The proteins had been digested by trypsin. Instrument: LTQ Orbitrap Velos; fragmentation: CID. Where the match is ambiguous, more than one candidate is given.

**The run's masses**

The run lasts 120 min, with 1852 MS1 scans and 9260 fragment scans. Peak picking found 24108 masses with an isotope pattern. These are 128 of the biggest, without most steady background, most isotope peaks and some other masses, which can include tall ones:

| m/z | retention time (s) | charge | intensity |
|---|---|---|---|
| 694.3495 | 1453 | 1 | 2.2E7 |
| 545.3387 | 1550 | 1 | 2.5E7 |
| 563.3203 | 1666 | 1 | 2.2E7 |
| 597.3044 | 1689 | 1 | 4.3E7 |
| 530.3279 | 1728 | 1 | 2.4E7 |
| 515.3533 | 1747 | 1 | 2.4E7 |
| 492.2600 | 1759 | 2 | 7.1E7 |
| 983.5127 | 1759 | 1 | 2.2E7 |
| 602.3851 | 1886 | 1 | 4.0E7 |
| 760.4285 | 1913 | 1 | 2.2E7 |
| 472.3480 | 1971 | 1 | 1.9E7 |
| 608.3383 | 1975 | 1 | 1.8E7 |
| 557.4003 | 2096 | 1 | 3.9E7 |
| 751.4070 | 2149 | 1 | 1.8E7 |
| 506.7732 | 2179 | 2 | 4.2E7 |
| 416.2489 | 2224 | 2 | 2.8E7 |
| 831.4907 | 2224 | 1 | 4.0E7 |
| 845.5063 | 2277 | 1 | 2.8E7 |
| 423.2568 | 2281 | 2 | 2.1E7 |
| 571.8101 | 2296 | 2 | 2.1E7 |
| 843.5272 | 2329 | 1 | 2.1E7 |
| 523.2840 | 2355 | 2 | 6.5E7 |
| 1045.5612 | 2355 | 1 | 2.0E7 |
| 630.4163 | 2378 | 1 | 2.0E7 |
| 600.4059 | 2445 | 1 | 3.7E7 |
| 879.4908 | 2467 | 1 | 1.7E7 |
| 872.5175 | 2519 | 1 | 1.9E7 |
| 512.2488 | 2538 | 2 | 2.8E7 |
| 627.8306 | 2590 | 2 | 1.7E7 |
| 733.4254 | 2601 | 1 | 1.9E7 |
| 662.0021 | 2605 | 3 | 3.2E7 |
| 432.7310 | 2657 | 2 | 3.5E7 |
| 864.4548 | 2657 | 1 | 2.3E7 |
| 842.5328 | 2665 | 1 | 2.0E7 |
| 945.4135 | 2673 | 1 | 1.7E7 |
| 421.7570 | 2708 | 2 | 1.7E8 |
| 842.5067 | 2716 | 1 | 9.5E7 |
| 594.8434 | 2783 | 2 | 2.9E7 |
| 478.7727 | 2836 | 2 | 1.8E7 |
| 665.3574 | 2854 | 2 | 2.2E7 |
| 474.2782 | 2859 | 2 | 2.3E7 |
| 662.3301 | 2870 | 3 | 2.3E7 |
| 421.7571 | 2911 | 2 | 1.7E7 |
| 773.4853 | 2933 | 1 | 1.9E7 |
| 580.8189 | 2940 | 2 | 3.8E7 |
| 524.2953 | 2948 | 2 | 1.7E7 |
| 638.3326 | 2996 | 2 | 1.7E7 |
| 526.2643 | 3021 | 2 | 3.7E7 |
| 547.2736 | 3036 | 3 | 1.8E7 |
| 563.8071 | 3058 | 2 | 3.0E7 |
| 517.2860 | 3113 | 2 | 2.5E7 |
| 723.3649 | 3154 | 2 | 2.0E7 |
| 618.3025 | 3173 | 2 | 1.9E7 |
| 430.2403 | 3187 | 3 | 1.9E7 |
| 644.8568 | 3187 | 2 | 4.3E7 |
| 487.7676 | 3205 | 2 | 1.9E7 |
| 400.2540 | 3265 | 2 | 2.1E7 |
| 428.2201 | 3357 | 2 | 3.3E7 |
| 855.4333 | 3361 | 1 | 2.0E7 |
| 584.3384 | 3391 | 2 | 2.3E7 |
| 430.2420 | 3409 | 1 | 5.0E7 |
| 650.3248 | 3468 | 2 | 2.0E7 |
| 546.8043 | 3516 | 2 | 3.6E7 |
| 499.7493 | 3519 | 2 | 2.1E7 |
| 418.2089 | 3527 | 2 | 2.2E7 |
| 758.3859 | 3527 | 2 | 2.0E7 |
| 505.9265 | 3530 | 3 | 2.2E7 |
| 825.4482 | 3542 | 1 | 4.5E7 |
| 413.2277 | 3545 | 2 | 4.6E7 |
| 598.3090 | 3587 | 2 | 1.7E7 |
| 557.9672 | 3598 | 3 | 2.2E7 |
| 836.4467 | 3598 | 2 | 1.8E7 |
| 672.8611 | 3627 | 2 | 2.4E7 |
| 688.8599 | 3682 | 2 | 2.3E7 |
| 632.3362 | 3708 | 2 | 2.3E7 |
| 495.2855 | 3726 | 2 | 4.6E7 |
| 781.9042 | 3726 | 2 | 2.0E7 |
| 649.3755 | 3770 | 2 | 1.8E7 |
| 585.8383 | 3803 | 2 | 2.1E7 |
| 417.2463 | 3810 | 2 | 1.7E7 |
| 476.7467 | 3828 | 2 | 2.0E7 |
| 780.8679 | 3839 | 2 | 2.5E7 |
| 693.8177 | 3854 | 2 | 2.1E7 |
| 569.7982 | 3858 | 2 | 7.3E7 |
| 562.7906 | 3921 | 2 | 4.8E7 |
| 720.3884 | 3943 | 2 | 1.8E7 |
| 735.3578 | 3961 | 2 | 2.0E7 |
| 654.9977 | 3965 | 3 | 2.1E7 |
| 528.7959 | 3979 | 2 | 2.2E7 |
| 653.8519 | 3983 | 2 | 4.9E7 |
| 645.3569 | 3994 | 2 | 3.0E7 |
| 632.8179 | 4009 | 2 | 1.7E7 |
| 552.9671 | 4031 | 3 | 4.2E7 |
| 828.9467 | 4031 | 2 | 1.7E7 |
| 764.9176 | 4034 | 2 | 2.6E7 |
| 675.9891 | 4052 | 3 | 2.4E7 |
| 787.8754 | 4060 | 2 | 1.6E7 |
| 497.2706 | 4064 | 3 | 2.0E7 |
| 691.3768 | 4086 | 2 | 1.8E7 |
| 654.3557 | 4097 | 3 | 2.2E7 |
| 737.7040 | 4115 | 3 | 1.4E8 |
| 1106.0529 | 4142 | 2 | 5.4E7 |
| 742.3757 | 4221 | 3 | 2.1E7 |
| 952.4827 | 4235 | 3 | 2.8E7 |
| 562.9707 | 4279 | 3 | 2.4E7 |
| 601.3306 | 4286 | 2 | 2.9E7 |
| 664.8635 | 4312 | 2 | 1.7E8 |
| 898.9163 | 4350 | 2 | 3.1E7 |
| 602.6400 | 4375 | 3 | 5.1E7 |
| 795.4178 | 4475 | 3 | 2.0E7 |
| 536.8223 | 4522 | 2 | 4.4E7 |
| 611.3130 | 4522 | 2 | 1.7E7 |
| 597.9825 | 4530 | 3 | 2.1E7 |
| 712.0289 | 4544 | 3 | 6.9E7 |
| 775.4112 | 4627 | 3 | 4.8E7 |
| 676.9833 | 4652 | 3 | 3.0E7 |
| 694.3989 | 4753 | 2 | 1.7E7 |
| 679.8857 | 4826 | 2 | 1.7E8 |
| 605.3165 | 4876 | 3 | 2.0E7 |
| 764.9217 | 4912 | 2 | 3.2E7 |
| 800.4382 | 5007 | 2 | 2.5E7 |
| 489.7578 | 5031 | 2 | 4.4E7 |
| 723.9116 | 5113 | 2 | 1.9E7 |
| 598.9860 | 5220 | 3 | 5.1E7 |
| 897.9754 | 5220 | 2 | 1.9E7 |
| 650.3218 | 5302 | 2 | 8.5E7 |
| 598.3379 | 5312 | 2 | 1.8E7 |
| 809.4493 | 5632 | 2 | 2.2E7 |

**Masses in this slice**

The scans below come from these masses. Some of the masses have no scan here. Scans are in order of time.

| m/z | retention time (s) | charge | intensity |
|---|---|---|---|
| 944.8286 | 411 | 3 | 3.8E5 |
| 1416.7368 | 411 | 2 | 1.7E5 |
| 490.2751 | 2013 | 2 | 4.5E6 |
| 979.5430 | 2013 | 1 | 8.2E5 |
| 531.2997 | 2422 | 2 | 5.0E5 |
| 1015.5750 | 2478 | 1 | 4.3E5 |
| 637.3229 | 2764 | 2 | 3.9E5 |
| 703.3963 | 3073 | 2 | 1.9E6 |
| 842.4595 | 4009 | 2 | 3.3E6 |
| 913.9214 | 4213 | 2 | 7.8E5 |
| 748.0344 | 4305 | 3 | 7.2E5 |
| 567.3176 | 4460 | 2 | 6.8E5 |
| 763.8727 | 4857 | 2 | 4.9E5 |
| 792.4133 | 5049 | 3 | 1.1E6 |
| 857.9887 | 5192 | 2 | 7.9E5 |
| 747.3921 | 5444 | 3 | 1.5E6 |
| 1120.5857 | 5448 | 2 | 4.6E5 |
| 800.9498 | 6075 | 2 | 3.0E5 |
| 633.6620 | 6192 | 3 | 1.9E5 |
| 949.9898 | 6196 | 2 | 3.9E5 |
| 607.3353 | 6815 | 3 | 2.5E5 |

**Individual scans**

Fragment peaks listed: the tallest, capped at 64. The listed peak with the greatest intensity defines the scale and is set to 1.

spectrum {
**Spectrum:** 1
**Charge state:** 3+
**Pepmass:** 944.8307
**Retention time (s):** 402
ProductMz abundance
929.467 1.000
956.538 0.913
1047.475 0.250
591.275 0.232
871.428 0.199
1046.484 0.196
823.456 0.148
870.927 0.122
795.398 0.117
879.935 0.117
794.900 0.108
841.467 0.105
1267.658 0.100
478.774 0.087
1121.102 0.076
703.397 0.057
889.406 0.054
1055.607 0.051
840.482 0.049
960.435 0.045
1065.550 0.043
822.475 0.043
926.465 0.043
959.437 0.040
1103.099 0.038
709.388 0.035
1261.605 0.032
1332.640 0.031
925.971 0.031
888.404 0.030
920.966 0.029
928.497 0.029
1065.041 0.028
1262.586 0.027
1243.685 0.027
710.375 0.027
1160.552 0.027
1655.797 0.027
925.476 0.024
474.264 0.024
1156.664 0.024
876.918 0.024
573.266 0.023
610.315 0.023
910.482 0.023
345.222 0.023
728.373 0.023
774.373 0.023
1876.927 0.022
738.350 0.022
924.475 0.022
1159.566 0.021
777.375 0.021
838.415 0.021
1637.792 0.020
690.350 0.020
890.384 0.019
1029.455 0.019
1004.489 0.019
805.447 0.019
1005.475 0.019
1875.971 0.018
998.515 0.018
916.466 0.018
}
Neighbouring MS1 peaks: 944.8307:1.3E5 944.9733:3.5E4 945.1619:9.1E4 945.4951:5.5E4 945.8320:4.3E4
Suggested sequence: SGGEFIPSMVLEDLISTVPGVGEVAVTK at M+1
Confidence: 0.90
Peak identities:
| m/z | ion |
|---|---|
| 478.774 | y10^2 |
| 573.266 | b6-18 |
| 591.275 | b6 |
| 703.397 | y7 |
| 956.538 | y10 |
| 1005.475 | b10 |
| 1055.607 | y11 |
| 1121.102 | y22^2 |
| 1156.664 | y12 |
| 1243.685 | y13 |

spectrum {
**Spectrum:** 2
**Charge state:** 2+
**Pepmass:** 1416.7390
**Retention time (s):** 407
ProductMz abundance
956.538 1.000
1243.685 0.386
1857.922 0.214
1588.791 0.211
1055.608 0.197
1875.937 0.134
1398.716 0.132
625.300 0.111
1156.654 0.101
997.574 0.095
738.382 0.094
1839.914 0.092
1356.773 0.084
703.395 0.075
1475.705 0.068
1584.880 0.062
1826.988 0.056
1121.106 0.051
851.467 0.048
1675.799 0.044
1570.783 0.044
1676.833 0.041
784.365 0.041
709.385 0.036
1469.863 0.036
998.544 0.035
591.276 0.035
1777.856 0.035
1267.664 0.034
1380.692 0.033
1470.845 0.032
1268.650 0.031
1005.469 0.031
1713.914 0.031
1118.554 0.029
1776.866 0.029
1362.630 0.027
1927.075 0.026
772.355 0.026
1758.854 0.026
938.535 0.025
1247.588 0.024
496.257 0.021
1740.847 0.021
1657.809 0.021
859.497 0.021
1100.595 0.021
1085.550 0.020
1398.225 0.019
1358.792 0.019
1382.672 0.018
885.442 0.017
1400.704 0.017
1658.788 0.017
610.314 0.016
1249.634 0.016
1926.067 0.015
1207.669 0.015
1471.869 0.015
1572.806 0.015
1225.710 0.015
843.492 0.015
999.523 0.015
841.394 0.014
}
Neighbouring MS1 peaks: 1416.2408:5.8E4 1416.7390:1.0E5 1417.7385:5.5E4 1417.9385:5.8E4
Suggested sequence: SGGEFIPSMVLEDLISTVPGVGEVAVTK at M+1
Confidence: 0.90
Peak identities:
| m/z | ion |
|---|---|
| 591.276 | b6 |
| 703.395 | y7 |
| 938.535 | y10-18 |
| 956.538 | y10 |
| 1005.469 | b10 |
| 1055.608 | y11 |
| 1118.554 | b11 |
| 1121.106 | y22^2 |
| 1156.654 | y12 |
| 1243.685 | y13 |
| 1247.588 | b12 |
| 1356.773 | y14 |
| 1362.630 | b13 |
| 1469.863 | y15 |
| 1475.705 | b14 |
| 1570.783 | b15-18 |
| 1584.880 | y16 |
| 1588.791 | b15 |
| 1657.809 | b16-18 |
| 1713.914 | y17 |
| 1758.854 | b17-18 |
| 1776.866 | b17 |
| 1777.856 | b17 13C |
| 1857.922 | b18-18 |
| 1875.937 | b18 |
| 1926.067 | y19 |
| 1927.075 | y19 13C |

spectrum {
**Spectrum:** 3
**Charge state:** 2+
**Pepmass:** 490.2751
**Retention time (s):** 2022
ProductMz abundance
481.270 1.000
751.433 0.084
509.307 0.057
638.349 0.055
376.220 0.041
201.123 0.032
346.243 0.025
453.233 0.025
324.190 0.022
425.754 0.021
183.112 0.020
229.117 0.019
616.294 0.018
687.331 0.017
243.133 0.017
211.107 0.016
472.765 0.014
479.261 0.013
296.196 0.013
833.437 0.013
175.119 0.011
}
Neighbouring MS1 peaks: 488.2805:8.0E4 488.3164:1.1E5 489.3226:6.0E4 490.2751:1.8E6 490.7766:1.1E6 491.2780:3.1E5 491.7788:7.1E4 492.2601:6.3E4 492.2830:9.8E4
Suggested sequence: EVIEYAKK
Confidence: 0.99
Peak identities:
| m/z | ion |
|---|---|
| 201.123 | a2 |
| 211.107 | b2-18 |
| 229.117 | b2 |
| 243.133 | IE internal |
| 324.190 | b3-18 |
| 346.243 | y3 |
| 376.220 | y6^2 |
| 425.754 | y7^2 |
| 453.233 | b4-18 |
| 481.270 | precursor-18^2 |
| 509.307 | y4 |
| 616.294 | b5-18 |
| 638.349 | y5 |
| 687.331 | b6-18 |
| 751.433 | y6 |
| 833.437 | b7 |

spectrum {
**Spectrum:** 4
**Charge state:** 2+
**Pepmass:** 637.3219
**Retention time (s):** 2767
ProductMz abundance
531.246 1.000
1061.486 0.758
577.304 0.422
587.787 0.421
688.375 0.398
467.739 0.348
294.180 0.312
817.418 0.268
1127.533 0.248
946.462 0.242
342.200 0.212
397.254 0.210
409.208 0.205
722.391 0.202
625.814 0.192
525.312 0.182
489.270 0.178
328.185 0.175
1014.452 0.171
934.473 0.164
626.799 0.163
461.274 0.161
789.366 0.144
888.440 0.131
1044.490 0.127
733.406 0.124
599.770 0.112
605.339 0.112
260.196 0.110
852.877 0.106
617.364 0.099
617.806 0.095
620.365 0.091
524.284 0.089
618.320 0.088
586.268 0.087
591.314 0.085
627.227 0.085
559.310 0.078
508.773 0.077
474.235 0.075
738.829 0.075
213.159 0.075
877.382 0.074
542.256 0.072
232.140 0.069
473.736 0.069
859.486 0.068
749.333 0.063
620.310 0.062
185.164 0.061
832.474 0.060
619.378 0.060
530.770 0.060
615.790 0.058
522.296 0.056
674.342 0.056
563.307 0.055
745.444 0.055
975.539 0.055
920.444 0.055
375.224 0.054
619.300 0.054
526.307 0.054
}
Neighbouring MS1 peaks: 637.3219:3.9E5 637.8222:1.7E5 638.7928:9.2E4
Suggested sequence: VLN(deam)Q(deam)EYQHLK
Confidence: 0.99
Peak identities:
| m/z | ion |
|---|---|
| 185.164 | a2 |
| 213.159 | b2 |
| 260.196 | y2 |
| 328.185 | b3 |
| 397.254 | y3 |
| 409.208 | y6^2 |
| 473.736 | y7^2 |
| 474.235 | y7^2 13C |
| 525.312 | y4 |
| 531.246 | y8^2 |
| 586.268 | b5 |
| 587.787 | y9^2 |
| 688.375 | y5 |
| 749.333 | b6 |
| 817.418 | y6 |
| 946.462 | y7 |
| 1014.452 | b8 |
| 1061.486 | y8 |
| 1127.533 | b9 |

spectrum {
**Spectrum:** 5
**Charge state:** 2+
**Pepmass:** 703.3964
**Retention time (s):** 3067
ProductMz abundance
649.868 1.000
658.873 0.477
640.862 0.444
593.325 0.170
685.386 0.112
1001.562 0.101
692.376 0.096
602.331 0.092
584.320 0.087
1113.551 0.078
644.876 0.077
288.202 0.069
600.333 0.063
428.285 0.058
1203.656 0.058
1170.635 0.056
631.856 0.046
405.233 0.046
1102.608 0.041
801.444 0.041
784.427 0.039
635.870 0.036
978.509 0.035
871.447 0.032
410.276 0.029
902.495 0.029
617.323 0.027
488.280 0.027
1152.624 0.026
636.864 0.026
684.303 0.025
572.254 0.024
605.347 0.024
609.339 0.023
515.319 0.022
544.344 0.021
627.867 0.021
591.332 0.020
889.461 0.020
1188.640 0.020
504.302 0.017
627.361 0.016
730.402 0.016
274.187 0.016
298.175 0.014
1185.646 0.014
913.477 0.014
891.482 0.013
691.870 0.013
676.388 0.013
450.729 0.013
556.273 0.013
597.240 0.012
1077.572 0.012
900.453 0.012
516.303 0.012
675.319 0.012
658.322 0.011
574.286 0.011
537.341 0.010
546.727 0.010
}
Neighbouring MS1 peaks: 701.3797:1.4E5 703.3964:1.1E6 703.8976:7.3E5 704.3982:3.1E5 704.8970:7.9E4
Suggested sequence: KVTVSGGTATVTTIA
Confidence: 0.99
Peak identities:
| m/z | ion |
|---|---|
| 405.233 | y4 |
| 410.276 | b4-18 |
| 428.285 | b4 |
| 504.302 | y5 |
| 515.319 | b5 |
| 593.325 | b13-18^2 |
| 602.331 | b13^2 |
| 605.347 | y6 |
| 649.868 | b14-18^2 |
| 658.873 | b14^2 |
| 676.388 | y7 |
| 730.402 | b8 |
| 801.444 | b9 |
| 891.482 | y10 |
| 902.495 | b10 |
| 978.509 | y11 |
| 1001.562 | b11 |
| 1077.572 | y12 |
| 1102.608 | b12 |
| 1185.646 | b13-18 |
| 1203.656 | b13 |

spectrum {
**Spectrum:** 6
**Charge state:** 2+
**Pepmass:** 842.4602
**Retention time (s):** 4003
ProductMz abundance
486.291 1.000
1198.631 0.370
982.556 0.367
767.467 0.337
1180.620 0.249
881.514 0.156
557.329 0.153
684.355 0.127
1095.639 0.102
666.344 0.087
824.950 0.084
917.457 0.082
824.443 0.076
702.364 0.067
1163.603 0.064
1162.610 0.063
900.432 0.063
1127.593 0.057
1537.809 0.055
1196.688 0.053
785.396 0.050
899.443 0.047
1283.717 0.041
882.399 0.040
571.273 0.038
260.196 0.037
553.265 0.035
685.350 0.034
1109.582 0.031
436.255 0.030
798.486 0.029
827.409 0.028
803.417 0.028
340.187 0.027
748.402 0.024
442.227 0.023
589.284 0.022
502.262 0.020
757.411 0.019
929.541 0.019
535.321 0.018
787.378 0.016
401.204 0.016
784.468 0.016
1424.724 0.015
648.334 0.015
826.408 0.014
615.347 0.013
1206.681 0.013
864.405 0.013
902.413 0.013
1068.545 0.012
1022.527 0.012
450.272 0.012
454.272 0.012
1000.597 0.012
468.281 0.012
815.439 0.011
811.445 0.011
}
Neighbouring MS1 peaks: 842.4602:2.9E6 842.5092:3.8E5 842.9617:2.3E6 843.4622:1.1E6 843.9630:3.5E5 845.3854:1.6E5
Suggested sequence: IGTESTITNPLAPEIK
Confidence: 0.99
Peak identities:
| m/z | ion |
|---|---|
| 260.196 | y2 |
| 340.187 | PEI internal |
| 401.204 | b4 |
| 468.281 | y4-18 |
| 486.291 | y4 |
| 557.329 | y5 |
| 571.273 | b6-18 |
| 589.284 | b6 |
| 684.355 | b7-18 |
| 702.364 | b7 |
| 748.402 | y14-18^2 |
| 757.411 | y14^2 |
| 767.467 | y7 |
| 785.396 | b8-18 |
| 803.417 | b8 |
| 881.514 | y8 |
| 899.443 | b9-18 |
| 900.432 | b9-17 |
| 917.457 | b9 |
| 982.556 | y9 |
| 1095.639 | y10 |
| 1109.582 | b11-18 |
| 1127.593 | b11 |
| 1180.620 | b12-18 |
| 1196.688 | y11 |
| 1198.631 | b12 |
| 1283.717 | y12 |
| 1424.724 | b14 |
| 1537.809 | b15 |

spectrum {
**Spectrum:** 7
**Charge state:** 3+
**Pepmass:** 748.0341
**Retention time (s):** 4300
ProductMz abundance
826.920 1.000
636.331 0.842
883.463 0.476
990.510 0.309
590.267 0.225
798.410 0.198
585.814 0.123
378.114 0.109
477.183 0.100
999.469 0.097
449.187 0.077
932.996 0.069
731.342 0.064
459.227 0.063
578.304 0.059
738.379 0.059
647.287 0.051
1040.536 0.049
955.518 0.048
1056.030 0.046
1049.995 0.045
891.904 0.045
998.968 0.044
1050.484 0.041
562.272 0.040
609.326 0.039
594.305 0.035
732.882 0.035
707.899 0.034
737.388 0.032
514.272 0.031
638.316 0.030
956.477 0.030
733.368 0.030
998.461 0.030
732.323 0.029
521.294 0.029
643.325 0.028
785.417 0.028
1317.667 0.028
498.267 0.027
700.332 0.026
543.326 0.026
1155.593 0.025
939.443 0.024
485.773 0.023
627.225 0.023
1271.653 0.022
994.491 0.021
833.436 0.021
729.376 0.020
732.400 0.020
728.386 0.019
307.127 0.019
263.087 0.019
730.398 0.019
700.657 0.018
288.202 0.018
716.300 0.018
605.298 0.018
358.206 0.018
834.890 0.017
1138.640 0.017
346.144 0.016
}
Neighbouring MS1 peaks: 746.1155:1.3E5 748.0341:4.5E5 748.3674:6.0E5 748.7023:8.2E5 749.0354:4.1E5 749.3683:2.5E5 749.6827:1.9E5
Suggested sequence: MMDVLGNPVDEAGPITAEARR
Confidence: 0.99
Peak identities:
| m/z | ion |
|---|---|
| 263.087 | b2 |
| 346.144 | MDV internal |
| 378.114 | b3 |
| 449.187 | a4 |
| 459.227 | MDVL internal |
| 477.183 | b4 |
| 485.773 | y9^2 |
| 514.272 | y4-17 |
| 521.294 | y10^2 |
| 562.272 | a5 |
| 585.814 | y11^2 |
| 590.267 | b5 |
| 643.325 | y12^2 |
| 647.287 | b6 |
| 732.882 | y14-17^2 |
| 798.410 | y15^2 |
| 826.920 | y16^2 |
| 883.463 | y17^2 |
| 932.996 | y18^2 |
| 939.443 | b9-18 |
| 990.510 | y19^2 |
| 1056.030 | y20^2 |

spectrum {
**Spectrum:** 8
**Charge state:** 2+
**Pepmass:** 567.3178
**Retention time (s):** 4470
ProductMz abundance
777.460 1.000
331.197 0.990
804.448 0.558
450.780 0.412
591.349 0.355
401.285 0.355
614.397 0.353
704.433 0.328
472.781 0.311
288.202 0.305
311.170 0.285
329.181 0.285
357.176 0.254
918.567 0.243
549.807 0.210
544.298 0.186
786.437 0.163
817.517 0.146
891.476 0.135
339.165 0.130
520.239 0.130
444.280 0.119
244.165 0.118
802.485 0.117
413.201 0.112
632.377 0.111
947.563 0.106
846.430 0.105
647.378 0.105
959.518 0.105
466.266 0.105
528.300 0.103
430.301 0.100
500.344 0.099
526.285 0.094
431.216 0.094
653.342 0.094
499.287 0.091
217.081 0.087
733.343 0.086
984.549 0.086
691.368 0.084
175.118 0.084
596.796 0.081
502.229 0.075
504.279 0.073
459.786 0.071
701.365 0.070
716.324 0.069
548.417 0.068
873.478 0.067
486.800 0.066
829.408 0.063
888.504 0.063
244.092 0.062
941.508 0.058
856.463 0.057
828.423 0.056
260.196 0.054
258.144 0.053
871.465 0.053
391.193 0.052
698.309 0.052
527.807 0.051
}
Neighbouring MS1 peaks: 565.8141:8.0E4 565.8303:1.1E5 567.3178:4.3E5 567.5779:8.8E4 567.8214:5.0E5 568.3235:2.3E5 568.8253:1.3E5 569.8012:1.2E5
Suggested sequence: ADGLYNVLLR
Confidence: 0.99
Peak identities:
| m/z | ion |
|---|---|
| 175.118 | y1 |
| 244.092 | b3 |
| 288.202 | y2 |
| 329.181 | a4 |
| 339.165 | b4-18 |
| 357.176 | b4 |
| 401.285 | y3 |
| 502.229 | b5-18 |
| 520.239 | b5 |
| 614.397 | y5 |
| 716.324 | b7-17 |
| 733.343 | b7 |
| 777.460 | y6 |
| 828.423 | b8-18 |
| 829.408 | b8-17 |
| 846.430 | b8 |
| 941.508 | b9-18 |
| 947.563 | y8 |
| 959.518 | b9 |

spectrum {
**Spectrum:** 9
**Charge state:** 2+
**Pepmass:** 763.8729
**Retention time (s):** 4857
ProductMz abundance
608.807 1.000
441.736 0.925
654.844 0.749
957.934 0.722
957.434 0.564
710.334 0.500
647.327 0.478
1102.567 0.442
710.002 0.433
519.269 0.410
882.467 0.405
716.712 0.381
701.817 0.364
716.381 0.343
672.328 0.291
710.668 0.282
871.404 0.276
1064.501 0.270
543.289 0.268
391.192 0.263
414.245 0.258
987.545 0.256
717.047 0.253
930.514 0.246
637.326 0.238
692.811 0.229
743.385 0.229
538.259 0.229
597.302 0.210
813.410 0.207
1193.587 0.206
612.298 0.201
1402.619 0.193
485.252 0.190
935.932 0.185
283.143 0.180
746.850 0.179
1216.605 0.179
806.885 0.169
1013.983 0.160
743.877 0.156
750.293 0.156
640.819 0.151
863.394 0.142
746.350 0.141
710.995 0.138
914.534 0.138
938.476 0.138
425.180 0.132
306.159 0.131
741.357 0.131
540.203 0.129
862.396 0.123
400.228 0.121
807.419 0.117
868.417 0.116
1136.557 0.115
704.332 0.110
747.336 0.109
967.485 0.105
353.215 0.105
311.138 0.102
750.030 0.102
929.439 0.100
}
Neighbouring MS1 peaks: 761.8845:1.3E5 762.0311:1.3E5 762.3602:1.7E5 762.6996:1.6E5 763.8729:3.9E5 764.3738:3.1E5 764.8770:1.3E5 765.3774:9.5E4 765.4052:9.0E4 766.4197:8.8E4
Suggested sequence: YFNN(deam)GGILQNVMR
Confidence: 0.99
Peak identities:
| m/z | ion |
|---|---|
| 283.143 | a2 |
| 306.159 | y2 |
| 311.138 | b2 |
| 425.180 | b3 |
| 519.269 | y4 |
| 540.203 | b4 |
| 608.807 | y11^2 |
| 647.327 | y5 |
| 743.385 | y6-17 |
| 863.394 | b8-17 |
| 930.514 | y8 |
| 987.545 | y9 |
| 1102.567 | y10 |
| 1216.605 | y11 |

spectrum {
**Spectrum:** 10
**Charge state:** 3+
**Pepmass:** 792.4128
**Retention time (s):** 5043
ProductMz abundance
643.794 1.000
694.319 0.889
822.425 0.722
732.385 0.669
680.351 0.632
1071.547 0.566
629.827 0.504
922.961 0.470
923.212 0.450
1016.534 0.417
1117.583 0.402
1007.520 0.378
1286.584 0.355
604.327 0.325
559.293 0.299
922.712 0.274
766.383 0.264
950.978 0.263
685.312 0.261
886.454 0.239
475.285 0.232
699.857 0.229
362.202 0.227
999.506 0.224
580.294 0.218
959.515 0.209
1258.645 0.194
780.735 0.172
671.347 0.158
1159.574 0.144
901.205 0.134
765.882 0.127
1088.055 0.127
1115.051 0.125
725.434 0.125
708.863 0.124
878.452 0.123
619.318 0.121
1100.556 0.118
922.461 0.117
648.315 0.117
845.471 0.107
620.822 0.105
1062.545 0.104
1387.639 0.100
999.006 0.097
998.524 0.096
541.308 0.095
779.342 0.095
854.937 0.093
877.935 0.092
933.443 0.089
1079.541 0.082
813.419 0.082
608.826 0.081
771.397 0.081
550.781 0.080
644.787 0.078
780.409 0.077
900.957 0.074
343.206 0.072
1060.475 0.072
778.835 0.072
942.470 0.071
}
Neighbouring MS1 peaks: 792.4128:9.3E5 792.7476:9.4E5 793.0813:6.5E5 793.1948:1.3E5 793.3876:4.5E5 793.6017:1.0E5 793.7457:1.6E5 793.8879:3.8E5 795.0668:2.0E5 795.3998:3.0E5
Suggested sequence: TVSSIDKELDAVTGNIQELQSK
Confidence: 0.99
Peak identities:
| m/z | ion |
|---|---|
| 362.202 | y3 |
| 475.285 | y4 |
| 550.781 | y10-17^2 |
| 559.293 | y10^2 |
| 580.294 | b11^2 |
| 604.327 | y5 |
| 608.826 | y11^2 |
| 620.822 | b12-18^2 |
| 629.827 | b12^2 |
| 671.347 | b13-18^2 |
| 680.351 | b13^2 |
| 699.857 | b14-18^2 |
| 708.863 | b14^2 |
| 732.385 | y6 |
| 765.882 | b15^2 |
| 813.419 | b16-18^2 |
| 822.425 | b16^2 |
| 845.471 | y7 |
| 877.935 | b17-17^2 |
| 878.452 | y16-17^2 |
| 886.454 | b17^2 |
| 942.470 | b18-17^2 |
| 950.978 | b18^2 |
| 959.515 | y8 |
| 998.524 | y9-18 |
| 999.006 | b19-17^2 |
| 999.506 | y9-17 |
| 1007.520 | b19^2 |
| 1016.534 | y9 |
| 1062.545 | b20-18^2 |
| 1071.547 | b20^2 |
| 1079.541 | y20-17^2 |
| 1088.055 | y20^2 |
| 1100.556 | y10-17 |
| 1115.051 | b21^2 |
| 1117.583 | y10 |
| 1159.574 | b11 |
| 1258.645 | b12 |

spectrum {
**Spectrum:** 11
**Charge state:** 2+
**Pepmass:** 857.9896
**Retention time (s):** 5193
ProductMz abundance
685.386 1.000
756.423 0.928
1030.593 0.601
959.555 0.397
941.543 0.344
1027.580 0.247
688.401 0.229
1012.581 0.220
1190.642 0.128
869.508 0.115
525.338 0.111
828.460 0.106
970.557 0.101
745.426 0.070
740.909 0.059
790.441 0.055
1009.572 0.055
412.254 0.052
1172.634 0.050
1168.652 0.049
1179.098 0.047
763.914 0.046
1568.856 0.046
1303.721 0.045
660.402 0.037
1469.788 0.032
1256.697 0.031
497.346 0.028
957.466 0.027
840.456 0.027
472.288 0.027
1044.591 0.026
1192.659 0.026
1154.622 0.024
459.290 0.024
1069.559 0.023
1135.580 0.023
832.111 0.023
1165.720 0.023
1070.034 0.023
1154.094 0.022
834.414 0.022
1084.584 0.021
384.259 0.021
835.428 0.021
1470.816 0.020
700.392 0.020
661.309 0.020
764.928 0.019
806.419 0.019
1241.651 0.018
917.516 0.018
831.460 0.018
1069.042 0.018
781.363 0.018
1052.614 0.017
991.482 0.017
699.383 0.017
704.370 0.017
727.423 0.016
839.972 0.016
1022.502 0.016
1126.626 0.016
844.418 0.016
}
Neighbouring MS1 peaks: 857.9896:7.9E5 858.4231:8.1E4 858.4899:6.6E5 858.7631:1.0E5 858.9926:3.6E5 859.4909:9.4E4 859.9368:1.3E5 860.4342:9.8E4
Suggested sequence: GGLAILYGTLAPEGGVVK
Confidence: 0.99
Peak identities:
| m/z | ion |
|---|---|
| 384.259 | y4-18 |
| 412.254 | b5 |
| 459.290 | y5 |
| 497.346 | a6 |
| 525.338 | b6 |
| 660.402 | a7 |
| 685.386 | y7 |
| 688.401 | b7 |
| 700.392 | y14-17^2 |
| 745.426 | b8 |
| 756.423 | y8 |
| 828.460 | b9-18 |
| 869.508 | y9 |
| 941.543 | b10-18 |
| 959.555 | b10 |
| 970.557 | y10 |
| 1009.572 | y11-18 |
| 1012.581 | b11-18 |
| 1027.580 | y11 |
| 1030.593 | b11 |
| 1172.634 | y12-18 |
| 1190.642 | y12 |
| 1256.697 | b13 |
| 1303.721 | y13 |
| 1469.788 | b16 |
| 1470.816 | y15-17 |
| 1568.856 | b17 |

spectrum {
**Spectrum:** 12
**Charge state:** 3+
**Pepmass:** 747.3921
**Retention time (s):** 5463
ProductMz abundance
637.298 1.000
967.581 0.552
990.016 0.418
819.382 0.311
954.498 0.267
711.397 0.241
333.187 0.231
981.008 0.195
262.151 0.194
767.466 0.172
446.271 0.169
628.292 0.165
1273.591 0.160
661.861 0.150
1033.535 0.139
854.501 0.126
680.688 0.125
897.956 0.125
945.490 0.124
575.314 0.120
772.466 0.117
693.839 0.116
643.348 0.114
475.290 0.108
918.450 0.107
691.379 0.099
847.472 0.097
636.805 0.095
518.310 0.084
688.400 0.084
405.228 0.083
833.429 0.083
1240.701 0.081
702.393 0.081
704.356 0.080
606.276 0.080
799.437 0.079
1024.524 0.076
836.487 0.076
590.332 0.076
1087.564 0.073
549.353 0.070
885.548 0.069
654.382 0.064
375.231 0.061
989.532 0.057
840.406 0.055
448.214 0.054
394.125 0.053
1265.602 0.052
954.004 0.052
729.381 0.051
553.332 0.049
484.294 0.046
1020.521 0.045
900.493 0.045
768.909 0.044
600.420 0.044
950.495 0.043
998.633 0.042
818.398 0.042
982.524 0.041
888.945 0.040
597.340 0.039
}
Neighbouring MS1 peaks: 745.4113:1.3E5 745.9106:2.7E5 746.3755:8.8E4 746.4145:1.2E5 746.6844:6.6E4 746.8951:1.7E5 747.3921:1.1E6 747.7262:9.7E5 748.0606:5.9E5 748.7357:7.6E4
Suggested sequence: SLPKDVLTLPEEVDQ(deam)EIASR
Confidence: 0.98
Peak identities:
| m/z | ion |
|---|---|
| 262.151 | y2 |
| 333.187 | y3 |
| 446.271 | y4 |
| 475.290 | b9-18^2 |
| 484.294 | b9^2 |
| 553.332 | PKDVL internal |
| 575.314 | y5 |
| 597.340 | b11^2 |
| 628.292 | y11-18^2 |
| 637.298 | y11^2 |
| 654.382 | PKDVLT internal |
| 661.861 | b12^2 |
| 680.688 | y18^3 |
| 693.839 | y12^2 |
| 702.393 | b13-18^2 |
| 704.356 | y6 |
| 711.397 | b13^2 |
| 768.909 | b14^2 |
| 819.382 | y7 |
| 833.429 | b15^2 |
| 836.487 | b8-18 |
| 854.501 | b8 |
| 888.945 | b16-18^2 |
| 897.956 | b16^2 |
| 918.450 | y8 |
| 945.490 | b17-18^2 |
| 954.498 | b17^2 |
| 967.581 | b9 |
| 981.008 | b18-18^2 |
| 990.016 | b18^2 |
| 1020.521 | y18^2 |
| 1024.524 | b19-18^2 |
| 1033.535 | b19^2 |
| 1273.591 | y11 |

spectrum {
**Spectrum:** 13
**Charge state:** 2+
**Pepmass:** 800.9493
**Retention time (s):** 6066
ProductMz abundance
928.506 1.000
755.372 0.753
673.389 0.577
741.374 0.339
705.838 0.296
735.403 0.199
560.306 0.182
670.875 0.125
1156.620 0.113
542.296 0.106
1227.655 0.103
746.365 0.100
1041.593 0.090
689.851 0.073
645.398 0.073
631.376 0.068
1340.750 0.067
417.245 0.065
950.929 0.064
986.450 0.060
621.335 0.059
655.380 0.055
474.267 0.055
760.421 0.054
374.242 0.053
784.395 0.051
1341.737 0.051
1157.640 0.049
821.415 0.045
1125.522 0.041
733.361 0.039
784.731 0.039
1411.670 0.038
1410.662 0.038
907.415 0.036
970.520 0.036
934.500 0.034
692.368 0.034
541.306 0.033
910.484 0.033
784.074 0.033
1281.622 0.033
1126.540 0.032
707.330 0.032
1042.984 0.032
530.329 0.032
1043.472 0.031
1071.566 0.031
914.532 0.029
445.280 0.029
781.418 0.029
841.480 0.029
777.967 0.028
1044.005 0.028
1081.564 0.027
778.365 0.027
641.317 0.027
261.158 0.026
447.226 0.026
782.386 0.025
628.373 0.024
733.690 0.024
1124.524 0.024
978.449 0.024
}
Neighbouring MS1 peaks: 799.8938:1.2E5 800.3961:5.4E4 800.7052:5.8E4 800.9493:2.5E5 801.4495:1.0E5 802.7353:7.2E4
Suggested sequence: LFIADIPAETLREL
Confidence: 0.99
Peak identities:
| m/z | ion |
|---|---|
| 261.158 | b2 |
| 374.242 | b3 |
| 417.245 | y3 |
| 445.280 | b4 |
| 447.226 | FIAD internal |
| 530.329 | y4 |
| 542.296 | b5-18 |
| 560.306 | b5 |
| 631.376 | y5 |
| 645.398 | a6 |
| 655.380 | b6-18 |
| 670.875 | b12^2 |
| 673.389 | b6 |
| 735.403 | b13^2 |
| 760.421 | y6 |
| 841.480 | b8 |
| 928.506 | y8 |
| 970.520 | b9 |
| 1041.593 | y9 |
| 1071.566 | b10 |
| 1156.620 | y10 |
| 1227.655 | y11 |
| 1340.750 | b12 |

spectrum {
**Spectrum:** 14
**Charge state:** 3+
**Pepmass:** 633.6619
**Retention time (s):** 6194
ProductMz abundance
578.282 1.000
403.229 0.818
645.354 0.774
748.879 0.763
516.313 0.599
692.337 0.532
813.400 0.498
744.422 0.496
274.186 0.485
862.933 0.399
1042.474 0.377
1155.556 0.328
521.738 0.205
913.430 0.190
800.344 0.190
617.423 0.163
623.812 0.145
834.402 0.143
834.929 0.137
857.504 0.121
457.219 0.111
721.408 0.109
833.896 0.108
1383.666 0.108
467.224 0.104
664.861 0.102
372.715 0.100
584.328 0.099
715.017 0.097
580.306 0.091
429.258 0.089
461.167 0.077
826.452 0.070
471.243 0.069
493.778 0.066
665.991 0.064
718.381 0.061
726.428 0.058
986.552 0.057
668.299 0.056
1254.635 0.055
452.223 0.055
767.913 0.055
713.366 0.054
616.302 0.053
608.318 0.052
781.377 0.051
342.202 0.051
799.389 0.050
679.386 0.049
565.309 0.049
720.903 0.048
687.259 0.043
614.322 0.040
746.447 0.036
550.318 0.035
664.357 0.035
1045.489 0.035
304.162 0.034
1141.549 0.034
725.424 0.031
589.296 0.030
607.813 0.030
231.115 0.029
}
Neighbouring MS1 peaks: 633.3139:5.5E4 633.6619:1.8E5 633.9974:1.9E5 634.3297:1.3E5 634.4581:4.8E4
Suggested sequence: MVDDPELLELVELEVR
Confidence: 0.99
Peak identities:
| m/z | ion |
|---|---|
| 231.115 | b2 |
| 274.186 | y2 |
| 342.202 | ELV internal |
| 372.715 | y6^2 |
| 403.229 | y3 |
| 429.258 | y7^2 |
| 461.167 | b4 |
| 471.243 | ELVE internal |
| 493.778 | y8^2 |
| 516.313 | y4 |
| 550.318 | y9^2 |
| 645.354 | y5 |
| 687.259 | b6 |
| 744.422 | y6 |
| 800.344 | b7 |
| 834.929 | y14^2 |
| 857.504 | y7 |
| 913.430 | b8 |
| 986.552 | y8 |
| 1042.474 | b9 |
| 1155.556 | b10 |
| 1254.635 | b11 |
| 1383.666 | b12 |

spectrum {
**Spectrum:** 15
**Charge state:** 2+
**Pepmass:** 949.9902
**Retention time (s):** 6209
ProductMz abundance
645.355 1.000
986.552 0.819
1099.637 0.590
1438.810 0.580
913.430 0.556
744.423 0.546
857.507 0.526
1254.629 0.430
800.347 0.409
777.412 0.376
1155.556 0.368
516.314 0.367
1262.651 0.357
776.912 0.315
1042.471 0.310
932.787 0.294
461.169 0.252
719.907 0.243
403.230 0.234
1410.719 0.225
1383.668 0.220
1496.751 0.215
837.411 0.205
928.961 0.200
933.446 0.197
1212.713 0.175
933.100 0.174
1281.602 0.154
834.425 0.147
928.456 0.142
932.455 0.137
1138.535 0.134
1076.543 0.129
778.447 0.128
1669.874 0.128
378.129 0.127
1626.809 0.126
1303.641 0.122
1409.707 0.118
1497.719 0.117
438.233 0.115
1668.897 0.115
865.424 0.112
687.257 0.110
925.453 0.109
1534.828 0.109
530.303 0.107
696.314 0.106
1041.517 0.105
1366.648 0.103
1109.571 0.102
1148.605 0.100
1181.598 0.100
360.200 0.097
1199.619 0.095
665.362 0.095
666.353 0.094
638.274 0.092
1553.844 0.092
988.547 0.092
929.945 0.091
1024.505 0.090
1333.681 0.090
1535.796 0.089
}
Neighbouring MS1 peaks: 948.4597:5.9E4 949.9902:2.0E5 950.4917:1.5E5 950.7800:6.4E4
Same neutral mass as scan 14, at another charge and at about the same time. The peaks in common include scan 14's b11, b12, y3, y4, y5, y6, y7 and y8.
Suggested sequence: MVDDPELLELVELEVR
Confidence: 0.99
Peak identities:
| m/z | ion |
|---|---|
| 403.230 | y3 |
| 461.169 | b4 |
| 516.314 | y4 |
| 645.355 | y5 |
| 687.257 | b6 |
| 719.907 | y12^2 |
| 744.423 | y6 |
| 777.412 | y13^2 |
| 800.347 | b7 |
| 857.507 | y7 |
| 913.430 | b8 |
| 986.552 | y8 |
| 1042.471 | b9 |
| 1099.637 | y9 |
| 1155.556 | b10 |
| 1212.713 | y10 |
| 1254.629 | b11 |
| 1383.668 | b12 |
| 1438.810 | y12 |
| 1496.751 | b13 |
| 1553.844 | y13 |

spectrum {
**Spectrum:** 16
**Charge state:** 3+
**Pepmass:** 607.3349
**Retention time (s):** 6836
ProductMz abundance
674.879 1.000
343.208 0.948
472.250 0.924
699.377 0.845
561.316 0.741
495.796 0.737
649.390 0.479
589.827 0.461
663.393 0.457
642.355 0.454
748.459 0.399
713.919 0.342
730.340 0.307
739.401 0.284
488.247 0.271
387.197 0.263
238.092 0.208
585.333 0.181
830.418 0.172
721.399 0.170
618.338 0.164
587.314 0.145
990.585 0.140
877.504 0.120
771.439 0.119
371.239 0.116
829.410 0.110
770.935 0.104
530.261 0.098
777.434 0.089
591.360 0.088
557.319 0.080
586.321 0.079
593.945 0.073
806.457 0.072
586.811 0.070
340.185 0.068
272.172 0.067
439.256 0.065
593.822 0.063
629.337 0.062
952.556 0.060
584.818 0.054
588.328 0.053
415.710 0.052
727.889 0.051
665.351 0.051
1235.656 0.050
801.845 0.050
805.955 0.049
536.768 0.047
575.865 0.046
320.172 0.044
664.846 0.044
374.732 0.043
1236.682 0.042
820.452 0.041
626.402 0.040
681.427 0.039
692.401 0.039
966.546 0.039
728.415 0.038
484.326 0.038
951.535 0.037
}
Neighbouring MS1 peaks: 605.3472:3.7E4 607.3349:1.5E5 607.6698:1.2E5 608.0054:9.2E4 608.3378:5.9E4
Suggested sequence: PEIPLVVELMGGLEPAR
Confidence: 0.99
Peak identities:
| m/z | ion |
|---|---|
| 340.185 | b3 |
| 343.208 | y3 |
| 415.710 | y8^2 |
| 472.250 | y4 |
| 585.333 | y5 |
| 642.355 | y6 |
| 649.390 | b6 |
| 699.377 | y7 |
| 748.459 | b7 |
| 830.418 | y8 |
| 877.504 | b8 |
| 990.585 | b9 |
| 1235.656 | b12 |

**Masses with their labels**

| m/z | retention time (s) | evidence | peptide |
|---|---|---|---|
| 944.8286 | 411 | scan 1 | SGGEFIPSMVLEDLISTVPGVGEVAVTK at M+1 |
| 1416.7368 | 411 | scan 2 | SGGEFIPSMVLEDLISTVPGVGEVAVTK at M+1 |
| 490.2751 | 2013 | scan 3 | EVIEYAKK |
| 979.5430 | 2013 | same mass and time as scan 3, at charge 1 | EVIEYAKK |
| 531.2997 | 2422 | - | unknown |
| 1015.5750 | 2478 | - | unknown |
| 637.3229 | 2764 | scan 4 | VLN(deam)Q(deam)EYQHLK |
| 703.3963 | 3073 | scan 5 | KVTVSGGTATVTTIA |
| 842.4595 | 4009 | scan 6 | IGTESTITNPLAPEIK |
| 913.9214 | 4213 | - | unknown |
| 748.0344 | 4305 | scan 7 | MMDVLGNPVDEAGPITAEARR |
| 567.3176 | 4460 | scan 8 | ADGLYNVLLR |
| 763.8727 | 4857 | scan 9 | YFNN(deam)GGILQNVMR |
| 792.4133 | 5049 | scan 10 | TVSSIDKELDAVTGNIQELQSK |
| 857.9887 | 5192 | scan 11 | GGLAILYGTLAPEGGVVK |
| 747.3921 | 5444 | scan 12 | SLPKDVLTLPEEVDQ(deam)EIASR |
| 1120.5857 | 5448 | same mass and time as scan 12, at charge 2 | SLPKDVLTLPEEVDQ(deam)EIASR |
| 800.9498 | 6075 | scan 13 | LFIADIPAETLREL |
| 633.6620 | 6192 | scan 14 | MVDDPELLELVELEVR |
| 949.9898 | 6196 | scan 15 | MVDDPELLELVELEVR |
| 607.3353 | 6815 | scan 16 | PEIPLVVELMGGLEPAR |